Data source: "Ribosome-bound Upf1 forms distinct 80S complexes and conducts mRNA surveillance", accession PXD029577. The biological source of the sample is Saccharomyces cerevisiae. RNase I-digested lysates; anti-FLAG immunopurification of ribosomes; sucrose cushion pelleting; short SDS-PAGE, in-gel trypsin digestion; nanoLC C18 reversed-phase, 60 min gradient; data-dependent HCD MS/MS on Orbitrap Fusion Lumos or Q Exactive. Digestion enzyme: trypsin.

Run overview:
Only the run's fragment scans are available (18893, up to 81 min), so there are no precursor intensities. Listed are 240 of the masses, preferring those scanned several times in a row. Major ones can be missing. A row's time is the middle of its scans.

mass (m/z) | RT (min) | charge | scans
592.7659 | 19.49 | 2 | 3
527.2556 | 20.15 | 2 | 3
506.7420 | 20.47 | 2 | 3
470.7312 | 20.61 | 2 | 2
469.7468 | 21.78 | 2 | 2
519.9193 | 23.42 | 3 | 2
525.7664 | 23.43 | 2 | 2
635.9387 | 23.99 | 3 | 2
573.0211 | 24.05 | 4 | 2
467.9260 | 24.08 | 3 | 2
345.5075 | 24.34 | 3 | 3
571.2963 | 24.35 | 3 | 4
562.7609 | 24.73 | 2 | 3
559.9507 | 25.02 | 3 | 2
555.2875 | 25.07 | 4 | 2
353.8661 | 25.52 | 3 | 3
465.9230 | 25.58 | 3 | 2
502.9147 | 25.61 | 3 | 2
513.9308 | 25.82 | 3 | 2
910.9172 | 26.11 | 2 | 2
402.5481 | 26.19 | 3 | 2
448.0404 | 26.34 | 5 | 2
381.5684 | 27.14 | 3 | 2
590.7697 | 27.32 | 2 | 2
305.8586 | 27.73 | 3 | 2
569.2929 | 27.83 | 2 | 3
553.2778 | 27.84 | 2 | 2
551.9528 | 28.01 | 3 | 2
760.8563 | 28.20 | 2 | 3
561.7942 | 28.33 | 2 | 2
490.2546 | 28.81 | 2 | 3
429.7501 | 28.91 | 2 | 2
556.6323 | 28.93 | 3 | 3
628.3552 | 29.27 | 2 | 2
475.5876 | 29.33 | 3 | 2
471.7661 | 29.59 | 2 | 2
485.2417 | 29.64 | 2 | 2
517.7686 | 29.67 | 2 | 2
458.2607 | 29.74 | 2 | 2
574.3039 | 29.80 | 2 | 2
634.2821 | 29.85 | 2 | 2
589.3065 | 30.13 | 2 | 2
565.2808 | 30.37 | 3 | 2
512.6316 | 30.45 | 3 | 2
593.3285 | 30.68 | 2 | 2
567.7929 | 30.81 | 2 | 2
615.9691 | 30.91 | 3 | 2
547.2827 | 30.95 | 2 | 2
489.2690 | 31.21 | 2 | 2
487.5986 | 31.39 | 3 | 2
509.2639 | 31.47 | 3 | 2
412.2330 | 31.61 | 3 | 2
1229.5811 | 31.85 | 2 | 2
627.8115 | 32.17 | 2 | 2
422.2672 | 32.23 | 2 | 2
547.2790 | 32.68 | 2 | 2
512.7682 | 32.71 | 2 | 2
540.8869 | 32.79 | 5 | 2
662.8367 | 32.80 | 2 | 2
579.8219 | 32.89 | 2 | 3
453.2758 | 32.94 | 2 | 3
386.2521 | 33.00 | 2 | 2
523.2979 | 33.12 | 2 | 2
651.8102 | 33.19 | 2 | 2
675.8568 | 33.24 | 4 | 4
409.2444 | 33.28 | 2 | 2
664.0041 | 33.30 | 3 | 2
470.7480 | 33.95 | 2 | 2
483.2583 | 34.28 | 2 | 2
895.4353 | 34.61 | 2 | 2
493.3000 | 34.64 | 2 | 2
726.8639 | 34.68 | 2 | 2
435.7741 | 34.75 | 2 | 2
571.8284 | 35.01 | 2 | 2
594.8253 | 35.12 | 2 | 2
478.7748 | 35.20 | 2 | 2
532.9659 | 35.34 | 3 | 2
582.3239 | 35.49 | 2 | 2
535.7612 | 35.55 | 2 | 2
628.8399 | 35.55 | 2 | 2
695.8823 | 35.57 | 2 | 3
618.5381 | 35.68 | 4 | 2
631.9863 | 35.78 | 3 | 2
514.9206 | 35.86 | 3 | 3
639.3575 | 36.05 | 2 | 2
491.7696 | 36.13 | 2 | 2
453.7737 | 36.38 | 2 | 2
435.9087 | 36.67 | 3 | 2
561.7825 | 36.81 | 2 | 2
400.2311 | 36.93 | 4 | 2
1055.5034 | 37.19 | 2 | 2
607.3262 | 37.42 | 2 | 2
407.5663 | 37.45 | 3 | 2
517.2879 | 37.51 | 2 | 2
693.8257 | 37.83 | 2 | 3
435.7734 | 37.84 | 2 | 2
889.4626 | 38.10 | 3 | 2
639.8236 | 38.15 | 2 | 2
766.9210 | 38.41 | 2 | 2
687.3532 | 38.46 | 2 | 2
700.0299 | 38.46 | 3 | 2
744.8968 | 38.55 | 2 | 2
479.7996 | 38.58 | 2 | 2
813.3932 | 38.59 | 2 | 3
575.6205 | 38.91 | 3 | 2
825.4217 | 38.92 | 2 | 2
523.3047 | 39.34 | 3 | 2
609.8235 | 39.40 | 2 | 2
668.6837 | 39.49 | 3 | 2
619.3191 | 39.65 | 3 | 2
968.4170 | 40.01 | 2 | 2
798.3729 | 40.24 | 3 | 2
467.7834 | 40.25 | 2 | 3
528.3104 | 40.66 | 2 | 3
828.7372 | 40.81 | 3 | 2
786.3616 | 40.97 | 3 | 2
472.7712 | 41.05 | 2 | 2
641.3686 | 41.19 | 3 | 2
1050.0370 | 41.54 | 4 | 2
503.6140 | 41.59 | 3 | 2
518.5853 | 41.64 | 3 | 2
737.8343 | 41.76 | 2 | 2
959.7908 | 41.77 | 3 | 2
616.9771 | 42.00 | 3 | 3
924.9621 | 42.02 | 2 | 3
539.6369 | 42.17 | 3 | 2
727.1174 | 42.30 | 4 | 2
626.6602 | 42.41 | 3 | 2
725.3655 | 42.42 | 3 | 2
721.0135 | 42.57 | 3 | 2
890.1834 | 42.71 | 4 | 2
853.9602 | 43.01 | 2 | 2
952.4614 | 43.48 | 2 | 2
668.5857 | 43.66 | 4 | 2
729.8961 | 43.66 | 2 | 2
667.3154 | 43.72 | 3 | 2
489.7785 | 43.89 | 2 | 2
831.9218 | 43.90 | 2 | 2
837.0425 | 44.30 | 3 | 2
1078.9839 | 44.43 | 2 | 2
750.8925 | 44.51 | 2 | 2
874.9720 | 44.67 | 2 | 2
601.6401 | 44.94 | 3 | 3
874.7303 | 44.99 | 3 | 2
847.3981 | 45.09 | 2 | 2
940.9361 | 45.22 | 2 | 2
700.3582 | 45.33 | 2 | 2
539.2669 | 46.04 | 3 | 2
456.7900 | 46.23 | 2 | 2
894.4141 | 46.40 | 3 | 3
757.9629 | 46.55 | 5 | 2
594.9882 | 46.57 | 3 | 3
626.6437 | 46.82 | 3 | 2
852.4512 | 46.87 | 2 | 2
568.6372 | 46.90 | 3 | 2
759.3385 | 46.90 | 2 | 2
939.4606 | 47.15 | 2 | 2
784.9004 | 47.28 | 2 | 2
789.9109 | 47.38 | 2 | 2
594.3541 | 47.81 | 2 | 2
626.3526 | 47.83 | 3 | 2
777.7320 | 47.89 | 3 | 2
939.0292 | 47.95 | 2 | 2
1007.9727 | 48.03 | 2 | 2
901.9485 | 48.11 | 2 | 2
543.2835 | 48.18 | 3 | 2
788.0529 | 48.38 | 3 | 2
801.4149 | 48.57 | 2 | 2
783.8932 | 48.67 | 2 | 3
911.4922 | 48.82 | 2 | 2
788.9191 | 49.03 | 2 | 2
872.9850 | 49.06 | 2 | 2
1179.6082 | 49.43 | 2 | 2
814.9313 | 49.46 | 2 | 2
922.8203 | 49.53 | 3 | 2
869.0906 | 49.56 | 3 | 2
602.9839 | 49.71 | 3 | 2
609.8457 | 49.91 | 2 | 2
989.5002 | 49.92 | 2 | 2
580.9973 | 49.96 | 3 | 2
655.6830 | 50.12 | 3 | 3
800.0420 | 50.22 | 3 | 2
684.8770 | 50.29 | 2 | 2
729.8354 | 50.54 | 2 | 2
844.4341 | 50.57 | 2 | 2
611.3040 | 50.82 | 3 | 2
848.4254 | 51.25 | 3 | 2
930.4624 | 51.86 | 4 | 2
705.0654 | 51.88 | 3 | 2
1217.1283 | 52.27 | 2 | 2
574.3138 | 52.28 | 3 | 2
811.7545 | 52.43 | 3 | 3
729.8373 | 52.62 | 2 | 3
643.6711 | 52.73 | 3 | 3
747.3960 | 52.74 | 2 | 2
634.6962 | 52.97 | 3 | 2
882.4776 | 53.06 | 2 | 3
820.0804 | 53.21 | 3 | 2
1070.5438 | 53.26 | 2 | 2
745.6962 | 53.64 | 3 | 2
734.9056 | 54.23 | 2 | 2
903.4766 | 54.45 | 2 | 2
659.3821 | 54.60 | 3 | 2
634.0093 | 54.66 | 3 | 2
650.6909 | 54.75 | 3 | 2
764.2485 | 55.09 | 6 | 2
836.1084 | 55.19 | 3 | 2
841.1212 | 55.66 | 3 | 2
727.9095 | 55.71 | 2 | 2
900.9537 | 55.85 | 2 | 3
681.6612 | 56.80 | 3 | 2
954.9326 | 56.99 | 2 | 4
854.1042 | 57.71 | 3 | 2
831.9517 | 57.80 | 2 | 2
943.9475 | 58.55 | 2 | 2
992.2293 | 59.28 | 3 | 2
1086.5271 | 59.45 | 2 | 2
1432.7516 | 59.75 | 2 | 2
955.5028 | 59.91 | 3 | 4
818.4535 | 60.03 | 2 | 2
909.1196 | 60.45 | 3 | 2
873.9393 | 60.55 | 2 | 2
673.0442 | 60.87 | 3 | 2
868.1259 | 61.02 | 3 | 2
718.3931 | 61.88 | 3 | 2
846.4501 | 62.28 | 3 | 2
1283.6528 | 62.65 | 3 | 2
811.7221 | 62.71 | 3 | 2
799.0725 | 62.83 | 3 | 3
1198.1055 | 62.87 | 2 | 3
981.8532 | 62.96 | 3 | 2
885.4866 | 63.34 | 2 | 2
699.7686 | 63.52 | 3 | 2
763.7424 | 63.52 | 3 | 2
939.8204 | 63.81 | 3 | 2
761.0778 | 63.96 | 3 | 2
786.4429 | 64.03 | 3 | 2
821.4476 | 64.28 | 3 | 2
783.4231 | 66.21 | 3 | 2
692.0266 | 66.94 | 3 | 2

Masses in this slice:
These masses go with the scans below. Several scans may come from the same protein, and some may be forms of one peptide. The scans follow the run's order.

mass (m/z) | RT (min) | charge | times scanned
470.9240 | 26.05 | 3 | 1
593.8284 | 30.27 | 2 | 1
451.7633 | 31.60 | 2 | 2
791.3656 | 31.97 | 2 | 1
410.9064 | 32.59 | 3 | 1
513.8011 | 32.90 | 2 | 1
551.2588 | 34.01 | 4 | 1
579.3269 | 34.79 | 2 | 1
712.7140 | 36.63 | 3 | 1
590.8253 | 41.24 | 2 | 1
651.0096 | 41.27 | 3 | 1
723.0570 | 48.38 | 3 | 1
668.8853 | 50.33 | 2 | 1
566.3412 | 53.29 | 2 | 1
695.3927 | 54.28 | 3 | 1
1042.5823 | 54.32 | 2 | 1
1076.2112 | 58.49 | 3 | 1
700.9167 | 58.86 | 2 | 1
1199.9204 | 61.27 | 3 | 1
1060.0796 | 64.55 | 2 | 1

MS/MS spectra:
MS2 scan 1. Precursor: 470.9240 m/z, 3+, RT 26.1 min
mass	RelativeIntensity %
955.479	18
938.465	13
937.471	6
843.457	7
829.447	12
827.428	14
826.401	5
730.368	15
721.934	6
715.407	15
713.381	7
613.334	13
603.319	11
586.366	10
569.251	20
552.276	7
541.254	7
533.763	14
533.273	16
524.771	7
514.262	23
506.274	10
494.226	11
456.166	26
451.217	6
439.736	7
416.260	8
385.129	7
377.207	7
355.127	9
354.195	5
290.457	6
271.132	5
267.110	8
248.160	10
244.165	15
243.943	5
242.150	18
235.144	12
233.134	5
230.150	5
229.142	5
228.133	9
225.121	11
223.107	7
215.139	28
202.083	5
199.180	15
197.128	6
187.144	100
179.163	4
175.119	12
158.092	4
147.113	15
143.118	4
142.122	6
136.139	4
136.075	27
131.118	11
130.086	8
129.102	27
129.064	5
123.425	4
Possible identities: {"TLLQQDVVHETK": "99%"}
Protein: Peroxisomal ATPase PEX1 (PEX1, P24004)
Marked peaks: 129.102 is y1-H2O, 130.086 is y1-NH3, 147.113 is y1, 187.144 is a2, 197.128 is b2-H2O, 215.139 is b2, 230.150 is y2-H2O, 248.160 is y2, 377.207 is y3, 514.262 is y4, 533.273 is y9-H2O++, 533.763 is y9-NH3++, 613.334 is y5, 827.428 is y7, 937.471 is y8-H2O, 938.465 is y8-NH3, 955.479 is y8
Looks chimeric with: HSC[Carbamidomethyl]AILNDVGTPK (3+), giving 244.165 is y2, 385.129 is b3, 456.166 is b4, 569.251 is b5, 730.368 is y7, 843.457 is y8

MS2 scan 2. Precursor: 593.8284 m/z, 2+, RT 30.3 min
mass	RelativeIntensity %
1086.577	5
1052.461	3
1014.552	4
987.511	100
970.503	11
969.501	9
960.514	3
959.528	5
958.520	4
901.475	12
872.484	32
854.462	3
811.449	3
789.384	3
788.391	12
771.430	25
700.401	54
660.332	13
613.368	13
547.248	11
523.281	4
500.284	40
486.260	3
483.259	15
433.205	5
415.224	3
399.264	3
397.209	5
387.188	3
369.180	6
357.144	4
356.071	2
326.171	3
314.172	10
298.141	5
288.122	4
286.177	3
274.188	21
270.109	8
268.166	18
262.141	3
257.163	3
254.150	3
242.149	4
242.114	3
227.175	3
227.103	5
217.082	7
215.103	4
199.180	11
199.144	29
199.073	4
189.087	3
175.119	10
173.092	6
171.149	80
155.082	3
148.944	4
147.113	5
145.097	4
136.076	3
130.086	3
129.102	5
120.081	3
Possible identities: {"ATLLQINGNDK": "90%"}
Protein: ER membrane protein complex subunit 2 (EMC2, P47133)
Marked peaks: 129.102 is y1-H2O, 130.086 is y1-NH3, 145.097 is a2, 147.113 is y1, 155.082 is b2-H2O, 173.092 is b2, 262.141 is y2, 268.166 is b3-H2O, 286.177 is b3, 399.264 is b4, 433.205 is y4, 547.248 is y5, 660.332 is y6, 788.391 is y7, 901.475 is y8, 1014.552 is y9

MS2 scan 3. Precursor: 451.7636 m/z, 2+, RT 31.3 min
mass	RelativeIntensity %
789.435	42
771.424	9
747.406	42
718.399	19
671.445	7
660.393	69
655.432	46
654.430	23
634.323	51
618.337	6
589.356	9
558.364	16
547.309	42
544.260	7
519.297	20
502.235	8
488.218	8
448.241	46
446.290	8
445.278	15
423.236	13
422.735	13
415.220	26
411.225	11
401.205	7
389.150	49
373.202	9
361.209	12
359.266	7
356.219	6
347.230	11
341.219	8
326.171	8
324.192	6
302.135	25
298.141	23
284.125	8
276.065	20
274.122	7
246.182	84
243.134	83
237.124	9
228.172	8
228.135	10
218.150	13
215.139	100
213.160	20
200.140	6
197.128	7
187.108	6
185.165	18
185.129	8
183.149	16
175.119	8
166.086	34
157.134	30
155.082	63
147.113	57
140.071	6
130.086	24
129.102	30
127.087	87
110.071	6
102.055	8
Possible identities: {"LTEAEIVK": "99%"}
Protein: Serine/threonine-protein kinase AKL1 (AKL1, P38080)
Marked peaks: 102.055 is imm. E, 129.102 is y1-H2O, 130.086 is y1-NH3, 147.113 is y1, 197.128 is b2-H2O, 215.139 is b2, 228.172 is y2-H2O, 246.182 is y2, 284.125 is internal TEA-H2O, 302.135 is internal TEA, 326.171 is b3-H2O, 359.266 is y3, 415.220 is b4, 544.260 is b5, 771.424 is y7-H2O, 789.435 is y7

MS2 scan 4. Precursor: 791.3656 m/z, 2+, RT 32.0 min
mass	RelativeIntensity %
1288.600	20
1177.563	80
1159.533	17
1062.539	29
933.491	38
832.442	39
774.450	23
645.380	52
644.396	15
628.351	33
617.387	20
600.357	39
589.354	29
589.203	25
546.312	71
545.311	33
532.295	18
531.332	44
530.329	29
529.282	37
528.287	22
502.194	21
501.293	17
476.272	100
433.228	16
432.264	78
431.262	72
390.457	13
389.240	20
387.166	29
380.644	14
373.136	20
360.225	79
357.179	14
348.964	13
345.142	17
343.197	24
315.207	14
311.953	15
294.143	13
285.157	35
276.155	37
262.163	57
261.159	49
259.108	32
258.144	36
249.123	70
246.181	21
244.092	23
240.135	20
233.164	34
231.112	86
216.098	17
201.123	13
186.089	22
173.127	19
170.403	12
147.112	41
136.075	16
Possible identities: {"EFQDETNEISLEK": "99%"}
Protein: Protein TBF1 (TBF1, Q02457)
Marked peaks: 147.112 is y1, 249.123 is a2, 258.144 is y2-H2O, 259.108 is b2-H2O, 276.155 is y2, 345.142 is internal ETN, 357.179 is internal NEI, 373.136 is internal QDE, 387.166 is b3-H2O, 389.240 is y3, 476.272 is y4, 502.194 is b4-H2O, 589.354 is y5, 832.442 is y7, 933.491 is y8, 1062.539 is y9, 1159.533 is y10-H2O, 1177.563 is y10, 1288.600 is y11-NH3

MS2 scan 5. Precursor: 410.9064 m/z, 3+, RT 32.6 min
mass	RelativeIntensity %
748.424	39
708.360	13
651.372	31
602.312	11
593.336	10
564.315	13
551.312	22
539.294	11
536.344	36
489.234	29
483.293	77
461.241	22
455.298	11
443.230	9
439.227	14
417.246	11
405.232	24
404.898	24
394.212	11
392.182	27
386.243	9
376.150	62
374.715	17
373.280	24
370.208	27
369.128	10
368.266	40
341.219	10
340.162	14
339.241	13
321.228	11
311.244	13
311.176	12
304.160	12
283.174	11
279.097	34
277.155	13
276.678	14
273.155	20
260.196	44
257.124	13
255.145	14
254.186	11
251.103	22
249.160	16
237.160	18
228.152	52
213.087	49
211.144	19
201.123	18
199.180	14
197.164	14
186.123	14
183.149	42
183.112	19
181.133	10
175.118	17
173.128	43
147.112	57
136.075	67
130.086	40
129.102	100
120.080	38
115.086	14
Possible identities: {"SGKPLPDYLIK": "99%"}
Protein: Protein TBF1 (TBF1, Q02457)
Marked peaks: 129.102 is y1-H2O, 130.086 is y1-NH3, 136.075 is imm. Y, 147.112 is y1, 255.145 is b3-H2O, 260.196 is y2, 273.155 is b3, 283.174 is internal GKP, 339.241 is internal KPL, 370.208 is b4, 373.280 is y3, 374.715 is y6++, 376.150 is internal PDY, 392.182 is internal DYL, 405.232 is precursor-NH3+++, 455.298 is a5, 483.293 is b5, 489.234 is internal LPDY, 536.344 is y4, 651.372 is y5, 748.424 is y6

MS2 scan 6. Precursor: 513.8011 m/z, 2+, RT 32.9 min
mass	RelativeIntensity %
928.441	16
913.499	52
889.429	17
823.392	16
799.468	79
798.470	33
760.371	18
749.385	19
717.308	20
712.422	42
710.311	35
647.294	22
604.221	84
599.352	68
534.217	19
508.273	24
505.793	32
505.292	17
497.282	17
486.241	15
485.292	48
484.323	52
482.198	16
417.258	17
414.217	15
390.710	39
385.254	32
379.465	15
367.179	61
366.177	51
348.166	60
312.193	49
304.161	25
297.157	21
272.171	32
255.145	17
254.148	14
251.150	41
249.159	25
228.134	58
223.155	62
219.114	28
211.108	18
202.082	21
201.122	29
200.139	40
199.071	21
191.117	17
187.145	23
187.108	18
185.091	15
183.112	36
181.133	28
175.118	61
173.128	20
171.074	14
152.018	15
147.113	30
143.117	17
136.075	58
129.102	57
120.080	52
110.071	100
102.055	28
Possible identities: {"INSIDVPIR": "98%"}
Protein: Nucleoporin POM152 (POM152, P39685)
Marked peaks: 175.118 is y1, 200.139 is a2, 211.108 is b2-NH3, 228.134 is b2, 297.157 is b3-H2O, 385.254 is y3, 484.323 is y4, 505.292 is precursor-NH3++, 599.352 is y5, 712.422 is y6, 799.468 is y7, 913.499 is y8

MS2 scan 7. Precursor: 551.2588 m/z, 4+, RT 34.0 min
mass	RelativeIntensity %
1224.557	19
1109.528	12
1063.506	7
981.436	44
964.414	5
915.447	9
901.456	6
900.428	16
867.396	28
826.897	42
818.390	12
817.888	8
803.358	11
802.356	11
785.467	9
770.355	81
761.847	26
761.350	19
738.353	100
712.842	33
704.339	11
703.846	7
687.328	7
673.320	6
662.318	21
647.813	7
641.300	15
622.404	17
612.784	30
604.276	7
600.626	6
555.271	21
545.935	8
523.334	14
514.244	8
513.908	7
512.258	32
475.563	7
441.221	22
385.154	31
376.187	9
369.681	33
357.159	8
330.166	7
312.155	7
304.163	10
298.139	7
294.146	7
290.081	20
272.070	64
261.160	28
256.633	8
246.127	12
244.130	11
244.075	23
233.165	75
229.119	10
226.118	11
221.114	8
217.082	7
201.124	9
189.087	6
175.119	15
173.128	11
Possible identities: {"EC[Carbamidomethyl]LFLDTVDKNEPEAHER": "99%"}
Protein: ATP-dependent RNA helicase MSS116, mitochondrial (MSS116, P15424)
Marked peaks: 173.128 is internal TV-CO, 175.119 is y1, 189.087 is internal DT-CO, 201.124 is internal TV, 217.082 is internal DT, 221.114 is y3++, 229.119 is internal LD, 233.165 is internal LF-CO, 244.130 is internal DK, 256.633 is y4++, 261.160 is internal LF, 272.070 is b2-H2O, 290.081 is b2, 298.139 is internal PEA, 304.163 is y2, 312.155 is internal LDT-H2O, 330.166 is internal LDT, 369.681 is y6++, 376.187 is internal FLD, 385.154 is b3-H2O, 441.221 is y3, 475.563 is y12+++, 512.258 is y4, 513.908 is y13+++, 514.244 is y13+++ isotope, 555.271 is y9++, 600.626 is y15+++, 604.276 is y10-NH3++, 612.784 is y10++, 641.300 is y5, 662.318 is y11++, 712.842 is y12++, 738.353 is y6, 761.350 is y13-H2O++, 761.847 is y13-NH3++, 770.355 is y13++, 817.888 is y14-H2O++, 818.390 is y14-NH3++, 826.897 is y14++, 867.396 is y7, 900.428 is y15++, 964.414 is y8-NH3, 981.436 is y8, 1109.528 is y9, 1224.557 is y10

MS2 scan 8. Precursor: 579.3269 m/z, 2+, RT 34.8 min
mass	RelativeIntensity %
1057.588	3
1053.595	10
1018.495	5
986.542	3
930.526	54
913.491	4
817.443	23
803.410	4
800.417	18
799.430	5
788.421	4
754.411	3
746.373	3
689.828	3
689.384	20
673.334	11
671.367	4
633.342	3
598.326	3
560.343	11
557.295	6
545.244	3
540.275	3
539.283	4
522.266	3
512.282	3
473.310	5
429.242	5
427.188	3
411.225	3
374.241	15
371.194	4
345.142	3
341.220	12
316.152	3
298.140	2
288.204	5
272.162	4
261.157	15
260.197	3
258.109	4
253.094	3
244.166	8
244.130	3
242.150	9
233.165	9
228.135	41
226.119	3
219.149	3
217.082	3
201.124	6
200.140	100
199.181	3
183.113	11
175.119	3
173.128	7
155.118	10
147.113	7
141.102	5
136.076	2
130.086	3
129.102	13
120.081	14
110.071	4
Possible identities: {"NILQESVLNK": "99%"}
Protein: Probable metalloprotease ARX1 (ARX1, Q03862)
Marked peaks: 129.102 is y1-H2O, 130.086 is y1-NH3, 147.113 is y1, 200.140 is a2, 217.082 is internal ES, 228.135 is b2, 242.150 is internal LQ, 244.130 is y2-NH3, 258.109 is internal QE, 261.157 is y2, 272.162 is y5-NH3++, 298.140 is internal ESV-H2O, 316.152 is internal ESV, 341.220 is b3, 345.142 is internal QES, 371.194 is internal LQE, 374.241 is y3, 473.310 is y4, 560.343 is y5, 598.326 is b5, 671.367 is y6-H2O, 689.384 is y6, 799.430 is y7-H2O, 800.417 is y7-NH3, 817.443 is y7, 930.526 is y8

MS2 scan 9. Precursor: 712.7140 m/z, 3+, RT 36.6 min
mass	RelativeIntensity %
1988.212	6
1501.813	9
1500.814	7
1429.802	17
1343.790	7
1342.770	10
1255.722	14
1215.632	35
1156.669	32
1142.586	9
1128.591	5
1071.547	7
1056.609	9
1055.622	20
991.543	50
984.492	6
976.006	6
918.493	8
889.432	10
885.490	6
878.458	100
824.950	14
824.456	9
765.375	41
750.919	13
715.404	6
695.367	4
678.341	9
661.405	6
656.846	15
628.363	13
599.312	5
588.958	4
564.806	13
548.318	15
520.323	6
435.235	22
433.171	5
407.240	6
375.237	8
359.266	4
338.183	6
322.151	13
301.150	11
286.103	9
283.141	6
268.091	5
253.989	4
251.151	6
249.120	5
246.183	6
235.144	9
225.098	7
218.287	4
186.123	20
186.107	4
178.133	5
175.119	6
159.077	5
Possible identities: {"GKDSTFASSVTGTLRPGDLVK": "99%"}
Protein: Probable metalloprotease ARX1 (ARX1, Q03862)
Marked peaks: 186.123 is b2, 246.183 is y2, 283.141 is b3-H2O, 301.150 is b3, 359.266 is y3, 628.363 is y6, 715.404 is y14++, 750.919 is y15++, 824.456 is y16++, 889.432 is b18++, 918.493 is y18++, 976.006 is y19++, 1055.622 is y10, 1156.669 is y11, 1255.722 is y12, 1342.770 is y13, 1429.802 is y14, 1500.814 is y15, 1501.813 is y15 isotope

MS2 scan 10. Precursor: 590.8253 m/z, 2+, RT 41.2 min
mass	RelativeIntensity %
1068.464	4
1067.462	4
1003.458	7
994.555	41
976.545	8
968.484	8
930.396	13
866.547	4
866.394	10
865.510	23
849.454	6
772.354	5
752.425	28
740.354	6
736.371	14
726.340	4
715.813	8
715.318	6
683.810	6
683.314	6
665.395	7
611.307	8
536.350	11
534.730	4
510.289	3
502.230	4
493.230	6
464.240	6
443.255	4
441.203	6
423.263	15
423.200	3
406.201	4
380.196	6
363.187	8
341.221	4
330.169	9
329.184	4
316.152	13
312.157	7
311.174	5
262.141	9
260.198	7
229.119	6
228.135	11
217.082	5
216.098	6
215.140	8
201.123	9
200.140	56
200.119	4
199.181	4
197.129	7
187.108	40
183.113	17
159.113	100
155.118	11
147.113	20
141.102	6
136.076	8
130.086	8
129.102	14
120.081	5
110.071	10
Possible identities: {"SVELSELYLK": "99%"}
Protein: ER membrane protein complex subunit 2 (EMC2, P47133)
Marked peaks: 129.102 is y1-H2O, 130.086 is y1-NH3, 136.076 is imm. Y, 147.113 is y1, 159.113 is a2, 183.113 is internal LS-H2O, 187.108 is b2, 201.123 is internal LS, 217.082 is internal SE, 229.119 is internal VE, 260.198 is y2, 312.157 is internal ELS-H2O, 316.152 is b3, 330.169 is internal ELS, 406.201 is internal ELY, 423.263 is y3, 443.255 is internal LSEL, 493.230 is internal SELY, 536.350 is y4, 665.395 is y5, 752.425 is y6, 865.510 is y7, 976.545 is y8-H2O, 994.555 is y8

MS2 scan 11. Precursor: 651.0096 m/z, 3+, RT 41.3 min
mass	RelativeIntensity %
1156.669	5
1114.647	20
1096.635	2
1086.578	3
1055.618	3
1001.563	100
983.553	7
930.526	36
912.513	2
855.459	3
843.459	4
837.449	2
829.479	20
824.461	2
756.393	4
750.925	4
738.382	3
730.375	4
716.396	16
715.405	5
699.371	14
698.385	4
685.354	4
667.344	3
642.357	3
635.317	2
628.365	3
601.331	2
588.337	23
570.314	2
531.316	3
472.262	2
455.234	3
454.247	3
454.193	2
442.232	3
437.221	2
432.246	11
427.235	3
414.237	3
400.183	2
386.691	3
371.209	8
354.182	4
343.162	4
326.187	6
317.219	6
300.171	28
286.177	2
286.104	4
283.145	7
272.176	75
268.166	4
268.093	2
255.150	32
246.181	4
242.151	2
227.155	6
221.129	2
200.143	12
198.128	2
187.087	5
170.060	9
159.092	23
Relative to scan 9, the neutral mass is about 185.11 Da lighter. The peaks in common include scan 9's y2, y6, y10, y11, y14++, y15++ and y16++.
Possible identities: {"DSTFASSVTGTLRPGDLVK": "90%"}
Protein: Probable metalloprotease ARX1 (ARX1, Q03862)
Marked peaks: 246.181 is y2, 286.104 is b3-H2O, 531.316 is y5, 628.365 is y6, 715.405 is y14++, 730.375 is b15-H2O++, 750.925 is y15++, 824.461 is y16++, 1055.618 is y10, 1156.669 is y11
Looks chimeric with: HTELPGHFIGLNTVDKLEESPLR (4+), giving 601.331 is y5, 635.317 is b6, 843.459 is y7, 1086.578 is y9

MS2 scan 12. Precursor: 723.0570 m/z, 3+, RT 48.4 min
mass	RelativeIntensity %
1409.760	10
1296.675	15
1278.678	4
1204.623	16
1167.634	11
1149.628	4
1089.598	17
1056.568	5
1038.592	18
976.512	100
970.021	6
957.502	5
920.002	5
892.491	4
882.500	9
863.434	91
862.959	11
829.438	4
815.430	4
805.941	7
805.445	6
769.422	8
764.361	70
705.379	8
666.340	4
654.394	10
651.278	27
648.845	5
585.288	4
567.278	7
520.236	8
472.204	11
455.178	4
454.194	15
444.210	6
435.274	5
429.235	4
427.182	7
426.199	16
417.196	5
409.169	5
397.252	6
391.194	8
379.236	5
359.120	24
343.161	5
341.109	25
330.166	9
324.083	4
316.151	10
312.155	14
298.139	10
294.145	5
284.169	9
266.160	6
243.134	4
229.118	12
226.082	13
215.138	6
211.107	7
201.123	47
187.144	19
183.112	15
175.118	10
Possible identities: {"EVTLDSLLEEGVLDKEIHK": "99%"}
Protein: ATP-dependent RNA helicase MSS116, mitochondrial (MSS116, P15424)
Marked peaks: 201.123 is a2, 211.107 is b2-H2O, 229.118 is b2, 266.160 is y2-H2O, 284.169 is y2, 298.139 is internal LDS-H2O, 312.155 is b3-H2O, 316.151 is internal LDS, 330.166 is b3, 397.252 is y3, 417.196 is internal TLDS, 429.235 is internal VTLD, 648.845 is y11++, 654.394 is y5, 705.379 is y12++, 769.422 is y6, 805.445 is y14++, 805.941 is y14++ isotope, 862.959 is y15++, 882.500 is y7, 970.021 is y17++, 1038.592 is y9, 1149.628 is y10-H2O, 1167.634 is y10, 1278.678 is y11-H2O, 1296.675 is y11, 1409.760 is y12

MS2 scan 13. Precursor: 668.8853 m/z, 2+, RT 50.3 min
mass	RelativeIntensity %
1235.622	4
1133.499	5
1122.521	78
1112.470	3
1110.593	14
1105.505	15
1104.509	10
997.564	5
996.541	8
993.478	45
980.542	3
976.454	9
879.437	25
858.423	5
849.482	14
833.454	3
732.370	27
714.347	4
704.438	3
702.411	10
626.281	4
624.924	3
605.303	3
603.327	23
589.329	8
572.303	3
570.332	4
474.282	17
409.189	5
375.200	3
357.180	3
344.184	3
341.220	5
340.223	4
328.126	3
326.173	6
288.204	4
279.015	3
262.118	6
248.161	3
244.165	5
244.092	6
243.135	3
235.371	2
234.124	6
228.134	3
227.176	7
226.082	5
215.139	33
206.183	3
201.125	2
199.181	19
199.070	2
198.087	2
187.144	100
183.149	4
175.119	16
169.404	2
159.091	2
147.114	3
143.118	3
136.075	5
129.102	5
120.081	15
Possible identities: {"LLNFFINQVTK": "99%"}
Protein: Peroxisomal ATPase PEX1 (PEX1, P24004)
Marked peaks: 120.081 is imm. F, 129.102 is y1-H2O, 147.114 is y1, 199.181 is a2, 227.176 is b2, 248.161 is y2, 341.220 is b3, 375.200 is internal LNF, 409.189 is internal NFF, 572.303 is y5-NH3, 589.329 is y5, 603.327 is y10-H2O++, 702.411 is y6, 849.482 is y7, 996.541 is y8, 1110.593 is y9
Looks chimeric with: TLENFEEWLR (2+), giving 175.119 is y1, 215.139 is b2, 288.204 is y2, 344.184 is b3, 474.282 is y3, 732.370 is y5, 879.437 is y6, 993.478 is y7, 1122.521 is y8

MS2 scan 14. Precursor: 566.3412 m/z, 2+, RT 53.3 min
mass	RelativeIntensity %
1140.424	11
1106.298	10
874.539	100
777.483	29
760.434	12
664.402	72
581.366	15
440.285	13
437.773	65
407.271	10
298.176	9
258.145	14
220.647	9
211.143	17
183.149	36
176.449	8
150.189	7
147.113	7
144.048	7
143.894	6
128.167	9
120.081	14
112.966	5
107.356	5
Possible identities: {"SGLPLSGLLFK": "99%"}
Protein: Nucleoporin POM152 (POM152, P39685)
Marked peaks: 120.081 is imm. F, 147.113 is y1, 183.149 is internal LP-CO, 211.143 is internal LP, 258.145 is b3, 298.176 is internal PLS, 437.773 is y8++, 581.366 is internal PLSGLL, 664.402 is y6, 777.483 is y7, 874.539 is y8

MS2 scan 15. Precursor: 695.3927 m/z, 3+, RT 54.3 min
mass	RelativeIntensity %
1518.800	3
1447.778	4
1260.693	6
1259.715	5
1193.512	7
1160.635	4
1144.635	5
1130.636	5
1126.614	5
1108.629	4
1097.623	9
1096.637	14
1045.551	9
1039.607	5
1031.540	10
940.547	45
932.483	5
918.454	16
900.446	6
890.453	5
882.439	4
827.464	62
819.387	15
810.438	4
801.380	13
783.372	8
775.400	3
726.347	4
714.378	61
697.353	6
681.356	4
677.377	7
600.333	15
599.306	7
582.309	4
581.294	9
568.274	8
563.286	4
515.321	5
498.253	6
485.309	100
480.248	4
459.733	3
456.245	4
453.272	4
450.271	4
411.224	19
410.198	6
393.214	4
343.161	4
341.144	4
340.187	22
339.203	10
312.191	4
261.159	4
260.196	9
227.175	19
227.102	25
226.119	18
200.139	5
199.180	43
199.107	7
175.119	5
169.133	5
Possible identities: {"ILPEIASTYGVLLNDPQLK": "99%"}
Protein: ATP-dependent RNA helicase MSS116, mitochondrial (MSS116, P15424)
Marked peaks: 199.107 is internal PE-CO, 199.180 is a2, 226.119 is internal PQ, 227.102 is internal PE, 227.175 is b2, 260.196 is y2, 339.203 is internal PQL, 340.187 is internal LPE, 341.144 is internal DPQ, 343.161 is internal LND, 411.224 is internal PEIA, 453.272 is b4, 456.245 is internal LLND, 485.309 is y4, 498.253 is internal PEIAS, 599.306 is internal PEIAST, 600.333 is y5, 697.353 is y6-NH3, 714.378 is y6, 810.438 is y7-NH3, 827.464 is y7, 940.547 is y8, 1039.607 is y9, 1045.551 is b10, 1096.637 is y10, 1126.614 is b11-H2O, 1144.635 is b11, 1259.715 is y11, 1447.778 is y13, 1518.800 is y14

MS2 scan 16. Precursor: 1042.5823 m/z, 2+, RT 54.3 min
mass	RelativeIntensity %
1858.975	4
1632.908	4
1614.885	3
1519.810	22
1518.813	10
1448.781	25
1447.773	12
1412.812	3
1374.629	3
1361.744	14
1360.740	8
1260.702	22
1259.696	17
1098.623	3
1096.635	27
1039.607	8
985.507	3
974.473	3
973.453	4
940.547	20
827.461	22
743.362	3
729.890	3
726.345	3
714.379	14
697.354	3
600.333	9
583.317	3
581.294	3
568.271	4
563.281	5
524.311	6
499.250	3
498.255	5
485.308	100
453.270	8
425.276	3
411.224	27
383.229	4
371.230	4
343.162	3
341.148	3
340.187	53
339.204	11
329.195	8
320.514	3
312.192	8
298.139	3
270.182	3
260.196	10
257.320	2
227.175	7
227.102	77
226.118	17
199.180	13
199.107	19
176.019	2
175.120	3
Same neutral mass as scan 15, in a different charge state and at about the same time. Shared peaks include scan 15's y6, y7, y8, y9, y10, y11, y13 and y14.
Possible identities: {"ILPEIASTYGVLLNDPQLK": "99%"}
Protein: ATP-dependent RNA helicase MSS116, mitochondrial (MSS116, P15424)
Marked peaks: 199.107 is internal PE-CO, 199.180 is a2, 226.118 is internal PQ, 227.102 is internal PE, 227.175 is b2, 260.196 is y2, 270.182 is internal GVL, 339.204 is internal PQL, 340.187 is internal LPE, 341.148 is internal DPQ, 343.162 is internal LND, 371.230 is y3-NH3, 411.224 is internal PEIA, 425.276 is a4, 453.270 is b4, 485.308 is y4, 498.255 is internal PEIAS, 600.333 is y5, 697.354 is y6-NH3, 714.379 is y6, 827.461 is y7, 940.547 is y8, 1039.607 is y9, 1096.635 is y10, 1259.696 is y11, 1260.702 is y11 isotope, 1360.740 is y12, 1447.773 is y13, 1518.813 is y14, 1614.885 is y15-NH3

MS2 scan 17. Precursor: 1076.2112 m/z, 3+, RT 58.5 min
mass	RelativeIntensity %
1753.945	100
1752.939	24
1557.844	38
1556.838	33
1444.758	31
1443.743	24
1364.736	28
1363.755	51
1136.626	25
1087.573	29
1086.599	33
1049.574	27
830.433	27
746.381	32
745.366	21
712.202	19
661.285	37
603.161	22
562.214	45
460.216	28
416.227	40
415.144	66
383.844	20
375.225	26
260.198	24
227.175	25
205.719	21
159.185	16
Possible identities: {"GQSTPFTNVSAIPSDDFVVQSGEVYLIDLK": "60%", "something unlisted": "40%"}
Protein: Probable metalloprotease ARX1 (ARX1, Q03862), if the peptide is right
Marked peaks: 260.198 is y2, 375.225 is y3, 1136.626 is y10, 1363.755 is y12

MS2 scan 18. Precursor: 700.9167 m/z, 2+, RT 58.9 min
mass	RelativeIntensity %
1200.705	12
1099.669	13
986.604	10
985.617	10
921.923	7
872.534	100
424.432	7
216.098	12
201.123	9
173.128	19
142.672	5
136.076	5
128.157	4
Possible identities: {"SLTNLPLNLLFR": "90%"}
Protein: Mitochondrial F-box protein MFB1 (MFB1, Q04922)
Marked peaks: 173.128 is a2, 201.123 is b2, 216.098 is internal TN, 872.534 is y7, 985.617 is y8, 1099.669 is y9, 1200.705 is y10

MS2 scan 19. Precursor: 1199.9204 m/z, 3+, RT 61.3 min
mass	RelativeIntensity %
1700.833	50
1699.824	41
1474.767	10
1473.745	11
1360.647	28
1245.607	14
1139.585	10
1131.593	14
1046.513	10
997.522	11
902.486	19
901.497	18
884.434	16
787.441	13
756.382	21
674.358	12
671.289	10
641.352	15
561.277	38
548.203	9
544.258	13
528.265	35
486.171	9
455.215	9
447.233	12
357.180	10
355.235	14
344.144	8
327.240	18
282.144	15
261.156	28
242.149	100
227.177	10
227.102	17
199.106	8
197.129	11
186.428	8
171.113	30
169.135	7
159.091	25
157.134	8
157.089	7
Possible identities: {"GIAIPTTIDIDQISGGWC[Carbamidomethyl]PEIDDTQNLLNWNK": "90%"}
Protein: Probable metalloprotease ARX1 (ARX1, Q03862)
Marked peaks: 159.091 is imm. W, 171.113 is b2, 199.106 is internal PT, 227.102 is internal PE, 227.177 is internal LL, 242.149 is b3, 261.156 is y2, 327.240 is a4, 344.144 is internal DID, 355.235 is b4, 447.233 is y3, 455.215 is internal PEID, 528.265 is internal PTTID, 544.258 is y4-NH3, 561.277 is y4, 641.352 is internal PTTIDI, 671.289 is internal PEIDDT, 674.358 is y5, 787.441 is y6, 901.497 is y7, 1245.607 is y10, 1360.647 is y11, 1473.745 is y12, 1699.824 is y14, 1700.833 is y14 isotope

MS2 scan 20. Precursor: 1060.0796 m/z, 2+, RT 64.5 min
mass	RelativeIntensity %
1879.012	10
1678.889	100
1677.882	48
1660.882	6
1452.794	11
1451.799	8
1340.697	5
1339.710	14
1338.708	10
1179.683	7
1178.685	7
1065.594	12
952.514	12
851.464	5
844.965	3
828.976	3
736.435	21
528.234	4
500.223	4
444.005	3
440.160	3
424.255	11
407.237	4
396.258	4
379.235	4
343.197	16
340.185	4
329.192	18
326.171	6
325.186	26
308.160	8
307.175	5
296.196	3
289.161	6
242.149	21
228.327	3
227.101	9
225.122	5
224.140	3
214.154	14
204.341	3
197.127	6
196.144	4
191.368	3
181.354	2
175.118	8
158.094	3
Possible identities: {"QLTVPELC[Carbamidomethyl]LLTDSFILTR": "99%"}
Protein: Probable metalloprotease ARX1 (ARX1, Q03862)
Marked peaks: 158.094 is y1-NH3, 175.118 is y1, 197.127 is internal VP, 214.154 is a2, 224.140 is b2-H2O, 225.122 is b2-NH3, 227.101 is internal PE, 242.149 is b2, 325.186 is b3-H2O, 326.171 is b3-NH3, 340.185 is internal PEL, 343.197 is b3, 424.255 is b4-H2O, 736.435 is y6, 851.464 is y7, 952.514 is y8, 1065.594 is y9, 1178.685 is y10, 1179.683 is y10 isotope, 1338.708 is y11, 1339.710 is y11 isotope, 1451.799 is y12, 1452.794 is y12 isotope, 1660.882 is y14-NH3, 1677.882 is y14

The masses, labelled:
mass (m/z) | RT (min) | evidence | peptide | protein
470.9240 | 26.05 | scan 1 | TLLQQDVVHETK | PEX1
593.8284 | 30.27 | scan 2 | ATLLQINGNDK | EMC2
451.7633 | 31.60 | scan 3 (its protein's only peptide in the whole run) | LTEAEIVK | AKL1 (rests on one peptide)
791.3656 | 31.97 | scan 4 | EFQDETNEISLEK | TBF1
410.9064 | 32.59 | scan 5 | SGKPLPDYLIK | TBF1
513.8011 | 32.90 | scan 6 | INSIDVPIR | POM152
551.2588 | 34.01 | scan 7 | EC[Carbamidomethyl]LFLDTVDKNEPEAHER | MSS116
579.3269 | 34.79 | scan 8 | NILQESVLNK | ARX1
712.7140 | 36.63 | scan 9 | GKDSTFASSVTGTLRPGDLVK | ARX1
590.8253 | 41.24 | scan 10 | SVELSELYLK | EMC2
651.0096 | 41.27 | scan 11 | DSTFASSVTGTLRPGDLVK | ARX1
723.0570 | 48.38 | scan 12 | EVTLDSLLEEGVLDKEIHK | MSS116
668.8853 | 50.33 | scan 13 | LLNFFINQVTK | PEX1
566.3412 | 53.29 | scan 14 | SGLPLSGLLFK | POM152
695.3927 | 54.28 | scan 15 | ILPEIASTYGVLLNDPQLK | MSS116
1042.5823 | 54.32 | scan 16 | ILPEIASTYGVLLNDPQLK | MSS116
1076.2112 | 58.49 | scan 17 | GQSTPFTNVSAIPSDDFVVQSGEVYLIDLK (uncertain) | ARX1, if the peptide is right
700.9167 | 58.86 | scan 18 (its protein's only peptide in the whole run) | SLTNLPLNLLFR | MFB1 (rests on one peptide)
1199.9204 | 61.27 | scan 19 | GIAIPTTIDIDQISGGWC[Carbamidomethyl]PEIDDTQNLLNWNK | ARX1
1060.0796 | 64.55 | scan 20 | QLTVPELC[Carbamidomethyl]LLTDSFILTR | ARX1

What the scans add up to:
- Scans 1 and 13: 2 peptides of Peroxisomal ATPase PEX1 (PEX1, P24004). These scans cover residues 553-563 and 964-975 of its 1043 residues.
- Scans 2 and 10: 2 peptides of ER membrane protein complex subunit 2 (EMC2, P47133). These scans cover residues 93-103 and 233-242 of its 292 residues.
- Scans 4 and 5: 2 peptides of Protein TBF1 (TBF1, Q02457). These scans cover residues 198-210 and 470-480 of its 562 residues.
- Scans 6 and 14: 2 peptides of Nucleoporin POM152 (POM152, P39685). These scans cover residues 133-143 and 270-278 of its 1337 residues.
- Scans 7, 12, 15 and 16: 3 peptides of ATP-dependent RNA helicase MSS116, mitochondrial (MSS116, P15424). These scans cover residues 101-119, 324-341 and 551-569 of its 664 residues.
- Scans 8, 9, 11, 19 and 20: 5 peptides of Probable metalloprotease ARX1 (ARX1, Q03862). These scans cover residues 18-27, 58-75 and 88-140 of its 593 residues. Scan 17 may belong here too.